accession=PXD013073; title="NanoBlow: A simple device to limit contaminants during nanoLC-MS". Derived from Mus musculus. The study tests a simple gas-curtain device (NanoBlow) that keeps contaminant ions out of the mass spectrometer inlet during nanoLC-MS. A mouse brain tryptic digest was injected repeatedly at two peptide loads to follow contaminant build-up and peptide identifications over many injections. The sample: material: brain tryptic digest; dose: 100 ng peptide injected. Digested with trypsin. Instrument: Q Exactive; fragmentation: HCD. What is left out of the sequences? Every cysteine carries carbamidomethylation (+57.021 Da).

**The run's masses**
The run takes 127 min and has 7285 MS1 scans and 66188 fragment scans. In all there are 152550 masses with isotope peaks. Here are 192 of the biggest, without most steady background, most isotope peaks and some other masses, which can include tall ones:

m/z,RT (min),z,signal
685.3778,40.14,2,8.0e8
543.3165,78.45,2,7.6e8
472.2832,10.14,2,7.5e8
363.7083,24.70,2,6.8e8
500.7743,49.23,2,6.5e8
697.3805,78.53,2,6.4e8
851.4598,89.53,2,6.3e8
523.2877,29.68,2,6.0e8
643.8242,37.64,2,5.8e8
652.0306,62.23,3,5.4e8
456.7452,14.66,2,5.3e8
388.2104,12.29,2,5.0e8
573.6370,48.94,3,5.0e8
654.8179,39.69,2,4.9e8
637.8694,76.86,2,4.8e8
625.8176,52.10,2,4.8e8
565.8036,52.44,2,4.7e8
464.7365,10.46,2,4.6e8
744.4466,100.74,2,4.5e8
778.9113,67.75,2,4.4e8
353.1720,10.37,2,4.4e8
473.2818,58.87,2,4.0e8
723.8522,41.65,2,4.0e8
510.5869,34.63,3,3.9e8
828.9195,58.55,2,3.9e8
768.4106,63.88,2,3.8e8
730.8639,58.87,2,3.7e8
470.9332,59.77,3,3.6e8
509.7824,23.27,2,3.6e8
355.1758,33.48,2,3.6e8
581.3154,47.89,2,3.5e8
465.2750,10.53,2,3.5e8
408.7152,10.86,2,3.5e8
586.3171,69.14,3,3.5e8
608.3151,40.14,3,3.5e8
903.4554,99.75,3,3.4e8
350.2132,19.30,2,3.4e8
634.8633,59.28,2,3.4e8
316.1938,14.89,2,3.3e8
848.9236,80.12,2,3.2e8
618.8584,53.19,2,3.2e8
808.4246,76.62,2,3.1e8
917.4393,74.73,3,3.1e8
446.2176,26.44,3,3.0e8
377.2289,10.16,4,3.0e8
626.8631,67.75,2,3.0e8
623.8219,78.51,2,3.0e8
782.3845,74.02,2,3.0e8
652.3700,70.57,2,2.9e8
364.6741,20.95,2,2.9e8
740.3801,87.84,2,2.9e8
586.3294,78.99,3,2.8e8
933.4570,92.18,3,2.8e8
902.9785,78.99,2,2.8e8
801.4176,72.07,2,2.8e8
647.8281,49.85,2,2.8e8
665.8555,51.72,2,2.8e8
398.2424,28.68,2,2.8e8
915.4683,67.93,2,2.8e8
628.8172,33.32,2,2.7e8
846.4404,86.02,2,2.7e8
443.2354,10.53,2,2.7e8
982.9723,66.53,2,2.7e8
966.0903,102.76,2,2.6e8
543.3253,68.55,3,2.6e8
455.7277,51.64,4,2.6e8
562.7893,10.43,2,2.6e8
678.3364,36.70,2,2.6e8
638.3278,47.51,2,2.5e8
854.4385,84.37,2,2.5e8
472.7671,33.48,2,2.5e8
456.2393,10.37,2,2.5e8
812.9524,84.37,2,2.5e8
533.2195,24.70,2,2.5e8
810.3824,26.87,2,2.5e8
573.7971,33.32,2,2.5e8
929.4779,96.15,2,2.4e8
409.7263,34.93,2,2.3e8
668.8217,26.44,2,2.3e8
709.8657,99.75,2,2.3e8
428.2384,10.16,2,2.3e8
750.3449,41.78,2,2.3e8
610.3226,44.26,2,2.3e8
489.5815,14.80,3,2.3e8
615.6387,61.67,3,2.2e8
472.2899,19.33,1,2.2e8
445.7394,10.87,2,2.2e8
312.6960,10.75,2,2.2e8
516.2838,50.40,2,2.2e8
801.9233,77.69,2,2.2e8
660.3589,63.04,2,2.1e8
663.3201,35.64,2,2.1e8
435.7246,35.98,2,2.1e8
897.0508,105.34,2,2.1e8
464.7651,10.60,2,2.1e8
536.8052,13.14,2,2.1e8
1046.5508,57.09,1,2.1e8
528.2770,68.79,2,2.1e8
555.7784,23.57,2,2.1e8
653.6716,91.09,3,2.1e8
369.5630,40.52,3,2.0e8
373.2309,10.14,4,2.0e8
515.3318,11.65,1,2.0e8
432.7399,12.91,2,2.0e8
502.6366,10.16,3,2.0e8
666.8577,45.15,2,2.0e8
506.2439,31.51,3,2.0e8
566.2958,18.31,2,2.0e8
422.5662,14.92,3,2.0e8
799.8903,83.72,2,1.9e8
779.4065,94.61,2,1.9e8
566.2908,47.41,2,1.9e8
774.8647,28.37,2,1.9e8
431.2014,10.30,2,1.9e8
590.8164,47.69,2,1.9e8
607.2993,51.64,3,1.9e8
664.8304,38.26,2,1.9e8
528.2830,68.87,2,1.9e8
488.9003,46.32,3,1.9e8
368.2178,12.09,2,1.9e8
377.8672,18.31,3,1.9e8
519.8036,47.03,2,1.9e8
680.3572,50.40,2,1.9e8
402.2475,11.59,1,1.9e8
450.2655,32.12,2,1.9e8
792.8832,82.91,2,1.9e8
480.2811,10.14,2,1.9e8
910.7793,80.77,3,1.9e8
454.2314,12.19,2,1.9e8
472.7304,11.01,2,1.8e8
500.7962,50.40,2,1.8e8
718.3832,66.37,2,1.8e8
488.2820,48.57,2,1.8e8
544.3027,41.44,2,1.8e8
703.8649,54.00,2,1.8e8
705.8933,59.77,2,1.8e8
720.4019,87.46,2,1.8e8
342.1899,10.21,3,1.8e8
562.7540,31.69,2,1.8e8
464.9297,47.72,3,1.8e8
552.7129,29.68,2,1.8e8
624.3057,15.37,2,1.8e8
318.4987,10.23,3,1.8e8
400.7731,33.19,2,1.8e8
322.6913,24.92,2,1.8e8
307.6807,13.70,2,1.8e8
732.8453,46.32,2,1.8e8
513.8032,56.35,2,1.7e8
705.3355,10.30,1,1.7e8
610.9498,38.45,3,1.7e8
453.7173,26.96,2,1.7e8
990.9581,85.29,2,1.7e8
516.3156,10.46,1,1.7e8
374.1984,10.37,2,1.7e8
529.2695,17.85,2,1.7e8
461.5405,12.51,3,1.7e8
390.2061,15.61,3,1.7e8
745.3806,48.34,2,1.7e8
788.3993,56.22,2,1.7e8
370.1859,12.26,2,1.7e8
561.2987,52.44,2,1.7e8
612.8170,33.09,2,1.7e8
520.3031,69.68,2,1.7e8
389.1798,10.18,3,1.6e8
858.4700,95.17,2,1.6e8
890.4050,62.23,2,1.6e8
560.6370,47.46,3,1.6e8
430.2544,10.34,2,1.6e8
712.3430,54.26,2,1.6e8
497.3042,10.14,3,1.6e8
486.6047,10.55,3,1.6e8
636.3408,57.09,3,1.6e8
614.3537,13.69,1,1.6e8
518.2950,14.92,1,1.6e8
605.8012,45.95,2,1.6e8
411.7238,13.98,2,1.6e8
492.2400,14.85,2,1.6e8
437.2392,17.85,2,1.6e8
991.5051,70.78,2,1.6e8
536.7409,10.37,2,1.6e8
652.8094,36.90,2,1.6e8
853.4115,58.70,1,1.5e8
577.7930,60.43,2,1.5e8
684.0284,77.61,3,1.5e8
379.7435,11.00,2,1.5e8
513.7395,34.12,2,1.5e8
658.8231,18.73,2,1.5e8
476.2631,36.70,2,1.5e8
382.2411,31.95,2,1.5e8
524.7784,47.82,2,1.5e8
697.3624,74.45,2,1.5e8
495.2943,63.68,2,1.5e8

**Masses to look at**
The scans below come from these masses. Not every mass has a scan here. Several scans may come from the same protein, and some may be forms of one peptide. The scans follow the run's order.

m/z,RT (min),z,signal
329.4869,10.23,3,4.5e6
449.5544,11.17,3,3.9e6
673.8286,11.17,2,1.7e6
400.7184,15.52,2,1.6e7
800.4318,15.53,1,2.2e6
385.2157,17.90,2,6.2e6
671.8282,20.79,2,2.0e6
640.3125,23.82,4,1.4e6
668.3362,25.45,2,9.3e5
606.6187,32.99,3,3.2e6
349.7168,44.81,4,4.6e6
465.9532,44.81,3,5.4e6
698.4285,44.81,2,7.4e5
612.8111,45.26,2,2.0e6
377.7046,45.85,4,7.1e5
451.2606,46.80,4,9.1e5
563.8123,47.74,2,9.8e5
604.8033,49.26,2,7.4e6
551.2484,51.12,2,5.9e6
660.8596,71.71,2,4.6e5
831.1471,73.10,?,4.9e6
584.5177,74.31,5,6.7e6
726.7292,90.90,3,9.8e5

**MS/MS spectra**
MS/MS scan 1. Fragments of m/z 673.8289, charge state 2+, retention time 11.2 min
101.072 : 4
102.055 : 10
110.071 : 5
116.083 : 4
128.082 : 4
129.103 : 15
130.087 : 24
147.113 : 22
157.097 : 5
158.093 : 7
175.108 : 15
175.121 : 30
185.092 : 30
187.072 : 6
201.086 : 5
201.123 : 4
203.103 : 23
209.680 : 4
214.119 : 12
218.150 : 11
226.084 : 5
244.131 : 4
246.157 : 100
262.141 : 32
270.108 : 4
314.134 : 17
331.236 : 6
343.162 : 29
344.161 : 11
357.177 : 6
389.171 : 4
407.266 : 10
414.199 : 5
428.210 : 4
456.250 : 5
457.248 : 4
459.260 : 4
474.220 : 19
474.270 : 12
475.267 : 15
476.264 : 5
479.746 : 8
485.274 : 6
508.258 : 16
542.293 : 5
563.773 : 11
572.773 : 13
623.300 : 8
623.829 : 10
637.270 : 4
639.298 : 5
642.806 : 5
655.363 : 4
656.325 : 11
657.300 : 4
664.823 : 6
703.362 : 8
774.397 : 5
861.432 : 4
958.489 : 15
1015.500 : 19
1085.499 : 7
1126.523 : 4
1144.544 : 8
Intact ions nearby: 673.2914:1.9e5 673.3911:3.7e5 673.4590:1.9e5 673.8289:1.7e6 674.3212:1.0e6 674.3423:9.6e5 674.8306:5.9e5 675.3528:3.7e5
Call: TTEGPSATKPDDK, probability 99%
Source protein: Microtubule-associated protein 6 (Map6, Q7TSJ2)
Fragment annotation:
y2: 262.141
b2-H2O: 185.092
y1-NH3: 130.087
b2: 203.103
y1: 147.113
y10: 1015.500
y4: 474.220
b3-H2O: 314.134
y10 2+: 508.258
a2: 175.108
y9: 958.489
y1-H2O: 129.103
y11 2+: 572.773
y11-H2O 2+: 563.773
imm(E): 102.055
y9 2+: 479.746
y6: 703.362
y12 2+: 623.300
y11: 1144.544
b11: 1085.499
p-H2O 2+: 664.823
internal-PSATK: 485.274
internal-EG: 187.072
internal-PSAT: 357.177
y7: 774.397
y8: 861.432
y2-H2O: 244.131
b9-H2O 2+: 428.210
b4: 389.171
y11-H2O: 1126.523

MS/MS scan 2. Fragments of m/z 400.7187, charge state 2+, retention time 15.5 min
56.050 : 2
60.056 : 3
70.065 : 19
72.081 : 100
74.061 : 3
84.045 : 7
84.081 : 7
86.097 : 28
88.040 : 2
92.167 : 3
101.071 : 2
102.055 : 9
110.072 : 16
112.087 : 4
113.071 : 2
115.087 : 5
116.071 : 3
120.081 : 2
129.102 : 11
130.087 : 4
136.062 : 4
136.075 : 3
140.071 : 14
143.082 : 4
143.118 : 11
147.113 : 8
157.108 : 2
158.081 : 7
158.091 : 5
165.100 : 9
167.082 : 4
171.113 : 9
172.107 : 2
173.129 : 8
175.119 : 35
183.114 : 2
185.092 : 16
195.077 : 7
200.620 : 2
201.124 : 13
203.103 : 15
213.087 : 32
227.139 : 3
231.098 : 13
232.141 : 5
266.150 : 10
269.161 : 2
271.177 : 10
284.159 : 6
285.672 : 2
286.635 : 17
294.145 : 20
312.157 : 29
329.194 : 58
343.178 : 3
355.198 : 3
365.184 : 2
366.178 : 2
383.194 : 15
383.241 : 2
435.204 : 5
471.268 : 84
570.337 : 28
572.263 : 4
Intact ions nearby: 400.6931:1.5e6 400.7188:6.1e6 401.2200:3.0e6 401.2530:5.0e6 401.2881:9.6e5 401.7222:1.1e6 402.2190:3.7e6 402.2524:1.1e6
Call: ETVAAPGR, probability 99%
Source protein: Microtubule-associated protein 6 (Map6, Q7TSJ2)
Fragment annotation:
imm(V): 72.081
y5: 471.268
y3: 329.194
y1: 175.119
b2-H2O: 213.087
b3-H2O: 312.157
y6: 570.337
imm(P): 70.065
a2: 203.103
b4-H2O: 383.194
internal-TV: 201.124
b2: 231.098
internal-VA-CO: 143.118
a1: 102.055
internal-VA: 171.113
internal-TV-CO: 173.129
imm(E-H2O): 84.045
internal-AA-CO: 115.087
y1-NH3: 158.091
y2: 232.141
imm(R-NH3): 112.087
internal-AA: 143.082
imm(T): 74.061
y4 2+: 200.620
internal-TV-H2O: 183.114
y1-H2O: 157.108
y6 2+: 285.672

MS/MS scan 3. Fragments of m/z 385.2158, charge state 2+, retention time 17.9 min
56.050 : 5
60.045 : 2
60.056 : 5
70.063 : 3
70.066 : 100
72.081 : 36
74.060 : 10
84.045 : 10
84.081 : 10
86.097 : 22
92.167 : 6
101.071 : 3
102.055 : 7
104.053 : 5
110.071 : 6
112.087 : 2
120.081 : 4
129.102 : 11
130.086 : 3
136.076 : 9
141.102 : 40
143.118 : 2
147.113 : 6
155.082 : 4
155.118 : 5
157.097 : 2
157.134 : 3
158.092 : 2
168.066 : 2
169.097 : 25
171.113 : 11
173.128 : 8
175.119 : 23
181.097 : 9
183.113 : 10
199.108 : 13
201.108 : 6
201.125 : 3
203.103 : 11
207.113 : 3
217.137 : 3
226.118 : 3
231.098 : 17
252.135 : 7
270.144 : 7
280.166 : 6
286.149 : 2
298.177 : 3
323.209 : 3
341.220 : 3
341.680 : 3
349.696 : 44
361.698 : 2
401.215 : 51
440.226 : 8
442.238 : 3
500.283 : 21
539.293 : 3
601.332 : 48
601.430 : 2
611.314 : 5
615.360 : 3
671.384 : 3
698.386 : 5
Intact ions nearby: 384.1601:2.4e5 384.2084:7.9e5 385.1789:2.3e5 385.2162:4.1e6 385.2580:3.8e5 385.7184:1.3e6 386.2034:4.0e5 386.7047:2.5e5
Call: APTVPER, probability 99%
Source protein: Microtubule-associated protein 6 (Map6, Q7TSJ2)
Fragment annotation:
imm(P): 70.066
y3: 401.215
y5: 601.332
y6 2+: 349.696
a2: 141.102
imm(V): 72.081
b2: 169.097
y1: 175.119
y4: 500.283
internal-PT: 199.108
internal-PT-CO: 171.113
imm(E-H2O): 84.045
internal-TV-H2O: 183.113
imm(T): 74.060
internal-PT-H2O: 181.097
internal-TV-CO: 173.128
imm(E): 102.055
b3: 270.144
b3-H2O: 252.135
internal-PTV-H2O: 280.166
y6: 698.386
internal-TV: 201.125
internal-PTV: 298.177
y1-NH3: 158.092
imm(R-NH3): 112.087
y2-H2O: 286.149

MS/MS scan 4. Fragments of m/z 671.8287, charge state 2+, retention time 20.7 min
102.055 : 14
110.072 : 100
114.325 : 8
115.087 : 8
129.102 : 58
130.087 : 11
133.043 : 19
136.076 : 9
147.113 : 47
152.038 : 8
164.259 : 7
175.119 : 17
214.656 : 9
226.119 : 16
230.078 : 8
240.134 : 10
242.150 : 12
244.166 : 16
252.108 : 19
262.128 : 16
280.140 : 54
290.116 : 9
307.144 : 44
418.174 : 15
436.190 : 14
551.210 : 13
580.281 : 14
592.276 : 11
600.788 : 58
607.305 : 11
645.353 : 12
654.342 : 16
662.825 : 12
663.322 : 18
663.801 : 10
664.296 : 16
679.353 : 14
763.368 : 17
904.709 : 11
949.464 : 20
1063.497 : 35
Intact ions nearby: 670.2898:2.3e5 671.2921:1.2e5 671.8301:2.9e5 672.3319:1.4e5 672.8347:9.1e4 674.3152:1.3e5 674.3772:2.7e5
Call: no confident match

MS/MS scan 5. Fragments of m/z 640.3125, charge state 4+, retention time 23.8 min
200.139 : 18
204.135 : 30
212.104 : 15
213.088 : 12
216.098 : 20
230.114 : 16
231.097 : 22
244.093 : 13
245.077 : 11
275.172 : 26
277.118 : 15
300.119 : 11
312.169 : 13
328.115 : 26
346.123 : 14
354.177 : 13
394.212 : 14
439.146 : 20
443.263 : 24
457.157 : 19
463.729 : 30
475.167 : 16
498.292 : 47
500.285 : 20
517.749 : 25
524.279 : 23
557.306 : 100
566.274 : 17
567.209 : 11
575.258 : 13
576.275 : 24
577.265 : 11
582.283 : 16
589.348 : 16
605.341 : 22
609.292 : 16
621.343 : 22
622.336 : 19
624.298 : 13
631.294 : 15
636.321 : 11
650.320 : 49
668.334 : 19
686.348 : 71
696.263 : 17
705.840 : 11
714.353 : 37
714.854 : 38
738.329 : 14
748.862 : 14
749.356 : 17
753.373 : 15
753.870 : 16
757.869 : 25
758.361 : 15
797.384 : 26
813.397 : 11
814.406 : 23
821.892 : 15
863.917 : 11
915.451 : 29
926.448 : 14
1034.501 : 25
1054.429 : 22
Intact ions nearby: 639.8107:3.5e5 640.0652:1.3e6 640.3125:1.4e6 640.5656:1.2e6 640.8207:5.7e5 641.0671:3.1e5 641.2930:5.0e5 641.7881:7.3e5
Call: NEGHEEKPLPPAQSQTQEGGPAAGK with an M+1 precursor, probability 85%
Source protein: Microtubule-associated protein 6 (Map6, Q7TSJ2)
Fragment annotation:
y7: 557.306
y8: 686.348
b12 2+: 650.320
b13 2+ isotope: 714.854
b13 2+: 714.353
y2: 204.135
y10: 915.451
y3: 275.172
y9-NH3: 797.384
b14 2+: 757.869
b9: 1034.501
b9 2+: 517.749
y5: 443.263
y9: 814.406
y6: 500.285
a2: 216.098
y8-H2O: 668.334
b6: 696.263
b10 2+: 566.274
b14-NH3 2+: 749.356
internal-QT: 230.114
y16-NH3 2+: 753.870
b15 2+: 821.892
y16-H2O 2+: 753.373
internal-GGP: 212.104
internal-PPAQ: 394.212
b14-H2O 2+: 748.862
b2: 244.093
b13-NH3 2+: 705.840
b16-NH3 2+: 863.917
b5: 567.209

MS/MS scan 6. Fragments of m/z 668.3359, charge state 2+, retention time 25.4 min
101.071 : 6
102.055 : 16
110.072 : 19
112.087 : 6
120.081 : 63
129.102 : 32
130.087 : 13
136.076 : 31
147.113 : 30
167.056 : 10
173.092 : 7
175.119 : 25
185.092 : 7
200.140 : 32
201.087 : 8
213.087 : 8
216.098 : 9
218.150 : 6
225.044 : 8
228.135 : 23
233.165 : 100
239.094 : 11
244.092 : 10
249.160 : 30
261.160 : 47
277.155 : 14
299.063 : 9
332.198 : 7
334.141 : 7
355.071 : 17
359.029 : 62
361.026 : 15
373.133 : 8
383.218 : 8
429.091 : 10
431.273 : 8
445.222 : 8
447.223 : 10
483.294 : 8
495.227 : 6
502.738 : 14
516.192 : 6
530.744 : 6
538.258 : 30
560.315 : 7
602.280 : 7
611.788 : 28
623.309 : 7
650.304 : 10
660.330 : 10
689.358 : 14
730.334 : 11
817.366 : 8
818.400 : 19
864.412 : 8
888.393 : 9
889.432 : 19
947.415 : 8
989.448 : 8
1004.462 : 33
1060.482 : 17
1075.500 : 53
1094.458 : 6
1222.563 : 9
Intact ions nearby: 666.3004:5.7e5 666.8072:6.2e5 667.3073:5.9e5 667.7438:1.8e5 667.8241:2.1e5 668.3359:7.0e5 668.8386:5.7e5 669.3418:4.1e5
Call: KM[Oxidation]KQDLEDANK, probability 99%
Source protein: GRIP and coiled-coil domain-containing protein 1 (Gcc1, Q9D4H2)
Fragment annotation:
b9: 1075.500
y2: 261.160
b8: 1004.462
y1-H2O: 129.102
b9 2+: 538.258
y1: 147.113
b7: 889.432
imm(E): 102.055
y6: 689.358
b8 2+: 502.738
y1-NH3: 130.087
y4: 447.223
b7 2+: 445.222
y3: 332.198
imm(Q): 101.071
Likely also present: YLATASTMDHAR (2+, m/z 668.83): y1 175.119, b2 277.155, y3 383.218, y6 730.334, y7 817.366, y8 888.393, y9 989.448, y10 1060.482

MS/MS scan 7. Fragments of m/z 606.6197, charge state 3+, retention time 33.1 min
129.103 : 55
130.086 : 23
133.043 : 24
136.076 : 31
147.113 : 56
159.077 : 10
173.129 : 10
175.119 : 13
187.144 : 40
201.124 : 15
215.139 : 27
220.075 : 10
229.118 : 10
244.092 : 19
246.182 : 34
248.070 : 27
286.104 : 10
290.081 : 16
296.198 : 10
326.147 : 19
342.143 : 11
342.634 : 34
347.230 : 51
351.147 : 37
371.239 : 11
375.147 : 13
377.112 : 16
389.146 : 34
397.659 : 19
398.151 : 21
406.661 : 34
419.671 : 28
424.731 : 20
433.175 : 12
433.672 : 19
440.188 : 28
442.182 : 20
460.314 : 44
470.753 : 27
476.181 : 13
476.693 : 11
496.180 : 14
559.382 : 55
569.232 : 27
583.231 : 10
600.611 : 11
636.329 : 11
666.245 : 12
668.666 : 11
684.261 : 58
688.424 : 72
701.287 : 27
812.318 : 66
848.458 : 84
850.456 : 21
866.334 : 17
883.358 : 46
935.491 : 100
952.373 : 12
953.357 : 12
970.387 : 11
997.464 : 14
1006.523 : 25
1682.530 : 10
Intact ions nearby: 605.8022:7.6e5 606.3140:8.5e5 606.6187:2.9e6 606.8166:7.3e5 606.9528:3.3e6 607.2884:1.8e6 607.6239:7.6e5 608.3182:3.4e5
Call: STHNEDQASCEVLTVK, probability 99%
Source protein: Protein phosphatase 1H (Ppm1h, Q3UYC0)
Fragment annotation:
y8: 935.491
y7: 848.458
y6: 688.424
b7: 812.318
b6: 684.261
y1: 147.113
y5: 559.382
y1-H2O: 129.103
y3: 347.230
b8: 883.358
y4: 460.314
internal-LT-CO: 187.144
b6 2+: 342.634
y2: 246.182
b7 2+: 406.661
b4: 440.188
internal-SC: 248.070
internal-LT: 215.139
b5: 569.232
y9: 1006.523
imm(C(cam)): 133.043
y1-NH3: 130.086
b7-NH3 2+: 398.151
y7 2+: 424.731
b8 2+: 442.182
internal-NE: 244.092
b7-H2O 2+: 397.659
b8-NH3 2+: 433.672
b3: 326.147
b8-NH3: 866.334
internal-SCE: 377.112
internal-CE: 290.081
internal-TV: 201.124
internal-HNED: 496.180
internal-SCEV: 476.181
b8-H2O 2+: 433.175
b9-NH3: 953.357
b9-H2O: 952.373
b6-H2O: 666.245
p-H2O 3+: 600.611
b9: 970.387
b9-H2O 2+: 476.693
internal-SC-CO: 220.075
internal-TV-CO: 173.129
internal-EV: 229.118
internal-AS: 159.077

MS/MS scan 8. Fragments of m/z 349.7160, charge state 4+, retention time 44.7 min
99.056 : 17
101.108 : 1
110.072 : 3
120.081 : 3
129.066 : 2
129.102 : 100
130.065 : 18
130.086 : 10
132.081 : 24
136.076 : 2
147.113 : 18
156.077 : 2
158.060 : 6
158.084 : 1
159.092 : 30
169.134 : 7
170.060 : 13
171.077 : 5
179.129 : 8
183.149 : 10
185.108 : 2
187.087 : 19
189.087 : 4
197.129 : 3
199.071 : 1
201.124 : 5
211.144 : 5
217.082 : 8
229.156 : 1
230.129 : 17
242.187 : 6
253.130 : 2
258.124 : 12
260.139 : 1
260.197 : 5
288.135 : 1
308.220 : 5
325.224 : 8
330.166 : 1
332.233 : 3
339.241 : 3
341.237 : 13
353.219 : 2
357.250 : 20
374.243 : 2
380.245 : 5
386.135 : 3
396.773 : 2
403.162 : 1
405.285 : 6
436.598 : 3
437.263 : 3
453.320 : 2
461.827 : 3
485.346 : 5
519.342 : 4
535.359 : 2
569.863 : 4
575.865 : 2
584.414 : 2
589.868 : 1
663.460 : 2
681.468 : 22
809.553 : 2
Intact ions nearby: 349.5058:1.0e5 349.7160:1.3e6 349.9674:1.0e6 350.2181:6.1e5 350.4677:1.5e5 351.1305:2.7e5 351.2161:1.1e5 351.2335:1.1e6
Call: AWTDIKPVKPIK, probability 99%
Source protein: Microtubule-associated protein 6 (Map6, Q7TSJ2)
Fragment annotation:
y1-H2O: 129.102
imm(W): 159.092
y6: 681.468
y3: 357.250
y1: 147.113
a2: 230.129
y6 2+: 341.237
b2: 258.124
y1-NH3: 130.086
y3 2+: 179.129
internal-KPV: 325.224
y2-H2O: 242.187
y7 2+: 405.285
y10 3+: 380.245
y8 3+: 308.220
y2: 260.197
y4: 485.346
y9 2+: 519.342
y10 2+: 569.863
y8 2+: 461.827
y3-H2O: 339.241
internal-KPVK: 453.320
internal-PVKPI: 535.359
y5: 584.414
y7-NH3 2+: 396.773
internal-WTD: 403.162
imm(K): 101.108
internal-TDI: 330.166

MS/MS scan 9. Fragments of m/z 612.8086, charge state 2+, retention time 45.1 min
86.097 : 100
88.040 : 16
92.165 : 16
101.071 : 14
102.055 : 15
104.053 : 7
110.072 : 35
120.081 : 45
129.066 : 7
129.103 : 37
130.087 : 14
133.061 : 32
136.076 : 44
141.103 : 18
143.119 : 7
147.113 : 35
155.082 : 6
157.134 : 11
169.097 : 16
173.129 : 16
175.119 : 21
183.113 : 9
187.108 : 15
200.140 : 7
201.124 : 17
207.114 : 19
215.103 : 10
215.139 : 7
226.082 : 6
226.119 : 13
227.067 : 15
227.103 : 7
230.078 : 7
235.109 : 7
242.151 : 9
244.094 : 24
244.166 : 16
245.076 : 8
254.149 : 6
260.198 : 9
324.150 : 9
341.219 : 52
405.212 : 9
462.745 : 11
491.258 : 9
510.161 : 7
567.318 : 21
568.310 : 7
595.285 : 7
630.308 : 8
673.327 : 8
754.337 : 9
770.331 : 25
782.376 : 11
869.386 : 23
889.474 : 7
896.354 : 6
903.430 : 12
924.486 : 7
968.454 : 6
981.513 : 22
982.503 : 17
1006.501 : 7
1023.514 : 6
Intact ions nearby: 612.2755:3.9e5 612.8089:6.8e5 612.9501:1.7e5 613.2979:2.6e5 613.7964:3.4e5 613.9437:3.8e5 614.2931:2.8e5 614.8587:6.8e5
Call: DQGPM[Oxidation]LPEPPK, probability 99%
Source protein: Microtubule-associated protein 6 (Map6, Q7TSJ2)
Fragment annotation:
imm(L/I): 86.097
y3: 341.219
y1-H2O: 129.103
y1: 147.113
b2: 244.094
y9: 981.513
y5: 567.318
a1: 88.040
y2: 244.166
imm(E): 102.055
b2-NH3: 227.067
imm(Q): 101.071
y1-NH3: 130.087
y8 2+: 462.745
y7-H2O 2+: 405.212
y9 2+: 491.258
imm(M): 104.053
y8: 924.486
b2-H2O: 226.082

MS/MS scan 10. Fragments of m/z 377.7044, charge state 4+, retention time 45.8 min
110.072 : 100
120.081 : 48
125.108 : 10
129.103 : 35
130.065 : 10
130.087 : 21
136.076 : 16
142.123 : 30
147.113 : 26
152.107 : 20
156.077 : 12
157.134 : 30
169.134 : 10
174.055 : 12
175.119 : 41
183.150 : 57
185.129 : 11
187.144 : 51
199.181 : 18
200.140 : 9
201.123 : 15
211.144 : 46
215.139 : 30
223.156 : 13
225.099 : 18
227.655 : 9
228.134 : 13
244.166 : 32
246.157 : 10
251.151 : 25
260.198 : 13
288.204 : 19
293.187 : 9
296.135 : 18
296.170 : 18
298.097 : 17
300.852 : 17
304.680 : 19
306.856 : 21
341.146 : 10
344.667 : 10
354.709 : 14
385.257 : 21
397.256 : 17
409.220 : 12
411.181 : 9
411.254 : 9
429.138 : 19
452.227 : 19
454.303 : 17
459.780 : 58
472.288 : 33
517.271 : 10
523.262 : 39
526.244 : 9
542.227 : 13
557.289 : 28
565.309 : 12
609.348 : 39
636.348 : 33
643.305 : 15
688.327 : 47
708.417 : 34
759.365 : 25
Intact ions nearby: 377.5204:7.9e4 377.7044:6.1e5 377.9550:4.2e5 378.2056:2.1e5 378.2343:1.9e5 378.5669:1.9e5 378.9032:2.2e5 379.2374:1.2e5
Call: LASHLNLAMCHLK, probability 99%
Source protein: Peptidyl-prolyl cis-trans isomerase FKBP4 (Fkbp4, P30416)
Fragment annotation:
imm(H): 110.072
y5: 688.327
y1-H2O: 129.103
b6: 636.348
a3: 244.166
a2: 157.134
y4: 557.289
y1: 147.113
y6: 759.365
y1-NH3: 130.087
internal-SHLN: 452.227
internal-MCH: 429.138
internal-ASH: 296.135
y3: 397.256
y2: 260.198
b4: 409.220
b2: 185.129
y5 2+: 344.667
internal-CHL: 411.181

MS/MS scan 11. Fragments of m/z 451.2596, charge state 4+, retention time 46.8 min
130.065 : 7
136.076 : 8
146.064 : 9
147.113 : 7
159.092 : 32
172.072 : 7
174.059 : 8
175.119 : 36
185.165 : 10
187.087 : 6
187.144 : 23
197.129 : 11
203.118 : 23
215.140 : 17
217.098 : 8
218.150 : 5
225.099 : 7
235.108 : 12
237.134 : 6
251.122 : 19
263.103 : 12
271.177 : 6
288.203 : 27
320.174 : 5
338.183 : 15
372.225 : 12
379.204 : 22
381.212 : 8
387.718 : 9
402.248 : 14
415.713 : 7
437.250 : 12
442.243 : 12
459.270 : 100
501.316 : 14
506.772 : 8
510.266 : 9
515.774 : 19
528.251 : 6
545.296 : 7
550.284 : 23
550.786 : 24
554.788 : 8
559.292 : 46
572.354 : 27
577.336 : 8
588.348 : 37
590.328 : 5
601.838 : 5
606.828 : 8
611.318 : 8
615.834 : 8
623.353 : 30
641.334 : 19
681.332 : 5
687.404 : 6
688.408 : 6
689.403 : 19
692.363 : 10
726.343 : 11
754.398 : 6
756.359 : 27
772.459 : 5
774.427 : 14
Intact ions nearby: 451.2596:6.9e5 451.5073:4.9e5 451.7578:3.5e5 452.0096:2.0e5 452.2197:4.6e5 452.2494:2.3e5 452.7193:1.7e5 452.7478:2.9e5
Call: LSHVISQHQSLLGNIR, probability 98%
Source protein: ATP synthase F(1) complex subunit alpha, mitochondrial (Atp5f1a, Q03265)
Fragment annotation:
y4: 459.270
b10 2+: 559.292
y1: 175.119
y5: 572.354
y2: 288.203
b10-NH3 2+: 550.786
b10-H2O 2+: 550.284
b9 2+: 515.774
b3: 338.183
y3: 402.248
b4: 437.250
y4-NH3: 442.243
b11 2+: 615.834
b11-H2O 2+: 606.828
b9-H2O 2+: 506.772
internal-SH: 225.099
internal-GN: 172.072
internal-HV: 237.134
y2-NH3: 271.177
b3-H2O: 320.174
y7: 772.459

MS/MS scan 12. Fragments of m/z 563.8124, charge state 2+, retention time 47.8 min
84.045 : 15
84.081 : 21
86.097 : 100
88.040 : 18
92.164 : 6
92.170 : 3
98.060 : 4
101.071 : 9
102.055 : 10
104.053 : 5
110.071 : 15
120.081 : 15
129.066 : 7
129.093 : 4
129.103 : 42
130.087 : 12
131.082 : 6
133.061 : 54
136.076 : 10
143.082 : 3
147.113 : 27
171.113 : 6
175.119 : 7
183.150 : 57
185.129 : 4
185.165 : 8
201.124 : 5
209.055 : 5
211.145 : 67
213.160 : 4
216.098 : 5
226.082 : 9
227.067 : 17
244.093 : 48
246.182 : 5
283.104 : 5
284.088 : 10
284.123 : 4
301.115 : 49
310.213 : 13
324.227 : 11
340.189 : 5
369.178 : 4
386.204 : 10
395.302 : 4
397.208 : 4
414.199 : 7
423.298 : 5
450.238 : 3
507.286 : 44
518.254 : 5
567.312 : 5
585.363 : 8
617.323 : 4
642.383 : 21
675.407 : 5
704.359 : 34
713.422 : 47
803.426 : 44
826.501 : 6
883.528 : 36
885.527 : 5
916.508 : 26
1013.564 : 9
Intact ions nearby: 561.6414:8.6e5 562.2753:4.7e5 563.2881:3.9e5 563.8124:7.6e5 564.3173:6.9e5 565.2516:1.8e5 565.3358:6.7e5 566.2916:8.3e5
Call: N[Deamidated]QGLAGPELVK, probability 75%; else NQ[Deamidated]GLAGPELVK, probability 25%
Source protein: Microtubule-associated protein 6 (Map6, Q7TSJ2)
Fragment annotation for the leading candidate:
imm(L/I): 86.097
b3: 301.115
b2: 244.093
y7: 713.422
y1-H2O: 129.103
y9: 883.528
y1: 147.113
y6: 642.383
imm(K-NH3): 84.081
a1: 88.040
b2-NH3: 227.067
imm(E-H2O): 84.045
y1-NH3: 130.087
b3-NH3: 284.088
a4: 386.204
imm(E): 102.055
b2-H2O: 226.082
imm(Q): 101.071
internal-LV-CO: 185.165
y5: 585.363
b4: 414.199
internal-AG: 129.066
y8: 826.501
internal-GL: 171.113
b3-H2O: 283.104
internal-PEL: 340.189
a2: 216.098
y2: 246.182
internal-GPE: 284.123
internal-LA: 185.129
internal-GPEL: 397.208
internal-LV: 213.160

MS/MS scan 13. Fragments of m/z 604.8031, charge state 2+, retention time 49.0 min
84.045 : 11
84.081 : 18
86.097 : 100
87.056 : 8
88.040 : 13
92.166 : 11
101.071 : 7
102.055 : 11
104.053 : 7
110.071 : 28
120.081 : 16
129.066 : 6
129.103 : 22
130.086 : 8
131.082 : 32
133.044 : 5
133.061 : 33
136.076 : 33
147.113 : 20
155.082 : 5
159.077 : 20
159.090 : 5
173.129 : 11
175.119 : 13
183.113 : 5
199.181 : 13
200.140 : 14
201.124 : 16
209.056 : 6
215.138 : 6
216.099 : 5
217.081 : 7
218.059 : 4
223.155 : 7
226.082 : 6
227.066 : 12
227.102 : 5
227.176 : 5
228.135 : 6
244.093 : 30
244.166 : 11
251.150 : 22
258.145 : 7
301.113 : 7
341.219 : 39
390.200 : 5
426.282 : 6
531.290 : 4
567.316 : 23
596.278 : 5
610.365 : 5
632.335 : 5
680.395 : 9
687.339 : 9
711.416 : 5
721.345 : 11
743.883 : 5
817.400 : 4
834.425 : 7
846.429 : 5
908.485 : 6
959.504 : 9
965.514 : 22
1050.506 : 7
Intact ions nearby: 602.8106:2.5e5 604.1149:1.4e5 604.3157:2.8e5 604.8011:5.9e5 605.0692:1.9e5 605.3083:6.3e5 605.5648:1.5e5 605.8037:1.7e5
Compared with scan 9, the neutral mass is about 16.01 Da lighter. Recurring here: scan 9's b2, y1, y2, y3 and y5. Moved by the same mass: scan 9's y8 to 908.485, y9 to 965.514.
Call: DQGPMLPEPPK, probability 99%
Source protein: Microtubule-associated protein 6 (Map6, Q7TSJ2)
Fragment annotation:
imm(L/I): 86.097
y3: 341.219
b2: 244.093
y5: 567.316
y9: 965.514
y1-H2O: 129.103
y1: 147.113
imm(K-NH3): 84.081
a1: 88.040
b2-NH3: 227.066
imm(E-H2O): 84.045
imm(E): 102.055
y2: 244.166
y6: 680.395
y1-NH3: 130.086
b3: 301.113
imm(M): 104.053
imm(Q): 101.071
y8: 908.485
b2-H2O: 226.082
a2: 216.099
internal-GP: 155.082
internal-PE: 227.102

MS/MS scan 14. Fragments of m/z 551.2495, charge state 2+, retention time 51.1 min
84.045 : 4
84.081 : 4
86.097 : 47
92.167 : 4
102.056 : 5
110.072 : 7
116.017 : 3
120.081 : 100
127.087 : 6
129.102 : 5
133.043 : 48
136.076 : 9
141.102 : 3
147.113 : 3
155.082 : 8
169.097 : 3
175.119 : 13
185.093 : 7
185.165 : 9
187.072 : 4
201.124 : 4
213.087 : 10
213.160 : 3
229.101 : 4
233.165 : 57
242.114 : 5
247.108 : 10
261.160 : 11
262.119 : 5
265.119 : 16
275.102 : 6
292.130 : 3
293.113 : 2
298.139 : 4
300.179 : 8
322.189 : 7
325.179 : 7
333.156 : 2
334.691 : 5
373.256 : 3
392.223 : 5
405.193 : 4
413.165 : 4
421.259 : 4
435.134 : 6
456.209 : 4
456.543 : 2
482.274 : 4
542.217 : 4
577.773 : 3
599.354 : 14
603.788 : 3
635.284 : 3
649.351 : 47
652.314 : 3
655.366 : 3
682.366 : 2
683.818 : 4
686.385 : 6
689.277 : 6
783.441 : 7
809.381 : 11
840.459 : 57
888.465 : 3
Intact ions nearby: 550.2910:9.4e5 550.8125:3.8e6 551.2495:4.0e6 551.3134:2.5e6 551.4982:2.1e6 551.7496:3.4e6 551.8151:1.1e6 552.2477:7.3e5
Call: EYCPMVFR, probability 99%
Source protein: Phosphatidylinositol 5-phosphate 4-kinase type-2 beta (Pip4k2b, Q80XI4) (or a close relative)
Fragment annotation:
imm(F): 120.081
imm(C(cam)): 133.043
y5: 649.351
a2: 265.119
y1: 175.119
y6: 809.381
imm(Y): 136.076
y5 2+: 325.179
y2: 322.189
b2-H2O: 275.102
b3-H2O: 435.134
a1: 102.056
imm(E-H2O): 84.045
y3: 421.259
y6 2+: 405.193
b2: 293.113

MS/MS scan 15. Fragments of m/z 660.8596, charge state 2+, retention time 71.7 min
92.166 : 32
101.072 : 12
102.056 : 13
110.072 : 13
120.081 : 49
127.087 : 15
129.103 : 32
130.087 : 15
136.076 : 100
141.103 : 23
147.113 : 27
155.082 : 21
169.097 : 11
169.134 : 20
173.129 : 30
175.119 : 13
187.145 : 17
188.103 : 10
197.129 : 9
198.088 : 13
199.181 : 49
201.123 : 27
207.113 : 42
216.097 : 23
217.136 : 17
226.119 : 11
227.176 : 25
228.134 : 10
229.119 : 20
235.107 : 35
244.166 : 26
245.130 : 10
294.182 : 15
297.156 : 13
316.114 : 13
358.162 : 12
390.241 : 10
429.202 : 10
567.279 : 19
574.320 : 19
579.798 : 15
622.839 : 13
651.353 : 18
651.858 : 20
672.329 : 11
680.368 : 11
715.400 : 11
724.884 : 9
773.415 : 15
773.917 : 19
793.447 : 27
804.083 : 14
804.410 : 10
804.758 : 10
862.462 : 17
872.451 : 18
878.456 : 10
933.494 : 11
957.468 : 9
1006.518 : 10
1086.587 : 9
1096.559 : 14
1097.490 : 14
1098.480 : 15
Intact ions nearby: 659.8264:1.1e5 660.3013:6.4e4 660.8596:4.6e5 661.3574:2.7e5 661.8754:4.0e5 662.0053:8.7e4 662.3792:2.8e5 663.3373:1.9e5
Call: IDEAVLITW[Dioxidation]TK, probability 70%
Source protein: Hexokinase-1 (Hk1, P17710), if the peptide is right
Fragment annotation:
y1-H2O: 129.103
y1: 147.113
a2: 201.123
y6: 793.447
b2: 229.119
p-H2O 2+: 651.858
y4: 567.279
y1-NH3: 130.087
imm(E): 102.056
b3: 358.162
y5: 680.368
b4: 429.202

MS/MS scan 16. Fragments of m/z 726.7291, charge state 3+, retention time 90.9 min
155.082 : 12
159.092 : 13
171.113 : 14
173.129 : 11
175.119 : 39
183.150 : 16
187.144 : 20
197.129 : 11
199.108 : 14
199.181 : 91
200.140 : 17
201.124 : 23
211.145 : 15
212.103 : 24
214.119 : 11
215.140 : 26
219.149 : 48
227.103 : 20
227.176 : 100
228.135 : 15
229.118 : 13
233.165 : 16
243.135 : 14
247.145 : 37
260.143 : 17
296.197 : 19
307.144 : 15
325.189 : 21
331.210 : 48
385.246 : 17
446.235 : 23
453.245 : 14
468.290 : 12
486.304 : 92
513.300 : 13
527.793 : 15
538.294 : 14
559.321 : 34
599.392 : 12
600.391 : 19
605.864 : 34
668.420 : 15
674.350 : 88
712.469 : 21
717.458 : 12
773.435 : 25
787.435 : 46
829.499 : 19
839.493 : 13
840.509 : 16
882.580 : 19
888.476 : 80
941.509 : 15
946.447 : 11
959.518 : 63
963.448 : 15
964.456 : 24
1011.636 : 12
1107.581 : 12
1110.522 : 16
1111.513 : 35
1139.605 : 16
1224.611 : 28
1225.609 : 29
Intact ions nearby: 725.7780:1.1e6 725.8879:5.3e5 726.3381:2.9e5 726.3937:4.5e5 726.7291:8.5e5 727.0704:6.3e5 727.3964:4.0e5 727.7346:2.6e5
Call: VFMKPGLPTTFATLDIDGVR, probability 99%
Source protein: Gephyrin (Gphn, Q8BUV3)
Fragment annotation:
y6: 674.350
y8: 888.476
y9: 959.518
a2: 219.149
y3: 331.210
y7: 787.435
y1: 175.119
b2: 247.145
y5: 559.321
b7: 773.435
y4: 446.235
y9-H2O: 941.509
b10-H2O 2+: 527.793

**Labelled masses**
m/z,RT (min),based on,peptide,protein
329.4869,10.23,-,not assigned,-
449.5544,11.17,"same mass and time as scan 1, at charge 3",TTEGPSATKPDDK,Map6
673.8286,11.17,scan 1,TTEGPSATKPDDK,Map6
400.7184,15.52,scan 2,ETVAAPGR,Map6
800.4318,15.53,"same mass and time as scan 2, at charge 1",ETVAAPGR,Map6
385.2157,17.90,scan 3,APTVPER,Map6
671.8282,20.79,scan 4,not assigned,-
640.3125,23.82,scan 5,NEGHEEKPLPPAQSQTQEGGPAAGK with an M+1 precursor,Map6
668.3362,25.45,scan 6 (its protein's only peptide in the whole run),KM[Oxidation]KQDLEDANK,Gcc1 (rests on one peptide)
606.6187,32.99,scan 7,STHNEDQASCEVLTVK,Ppm1h
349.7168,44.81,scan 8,AWTDIKPVKPIK,Map6
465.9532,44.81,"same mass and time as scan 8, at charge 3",AWTDIKPVKPIK,Map6
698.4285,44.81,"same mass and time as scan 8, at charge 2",AWTDIKPVKPIK,Map6
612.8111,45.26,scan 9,DQGPM[Oxidation]LPEPPK,Map6
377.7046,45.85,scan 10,LASHLNLAMCHLK,Fkbp4
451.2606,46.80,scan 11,LSHVISQHQSLLGNIR,Atp5f1a
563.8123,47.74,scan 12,N[Deamidated]QGLAGPELVK (site uncertain),Map6
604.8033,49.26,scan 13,DQGPMLPEPPK,Map6
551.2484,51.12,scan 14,EYCPMVFR,Pip4k2b (or a close relative)
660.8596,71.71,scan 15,IDEAVLITW[Dioxidation]TK (uncertain),"Hk1, if the peptide is right"
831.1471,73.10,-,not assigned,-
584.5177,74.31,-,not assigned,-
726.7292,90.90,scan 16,VFMKPGLPTTFATLDIDGVR,Gphn

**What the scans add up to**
- Scans 1, 2, 3, 5, 8, 9, 12 and 13: 7 peptides of Microtubule-associated protein 6 (Map6, Q7TSJ2). These scans cover residues 90-97, 248-272, 436-447, 541-553, 731-737, 762-772 and 819-829 of its 906 residues.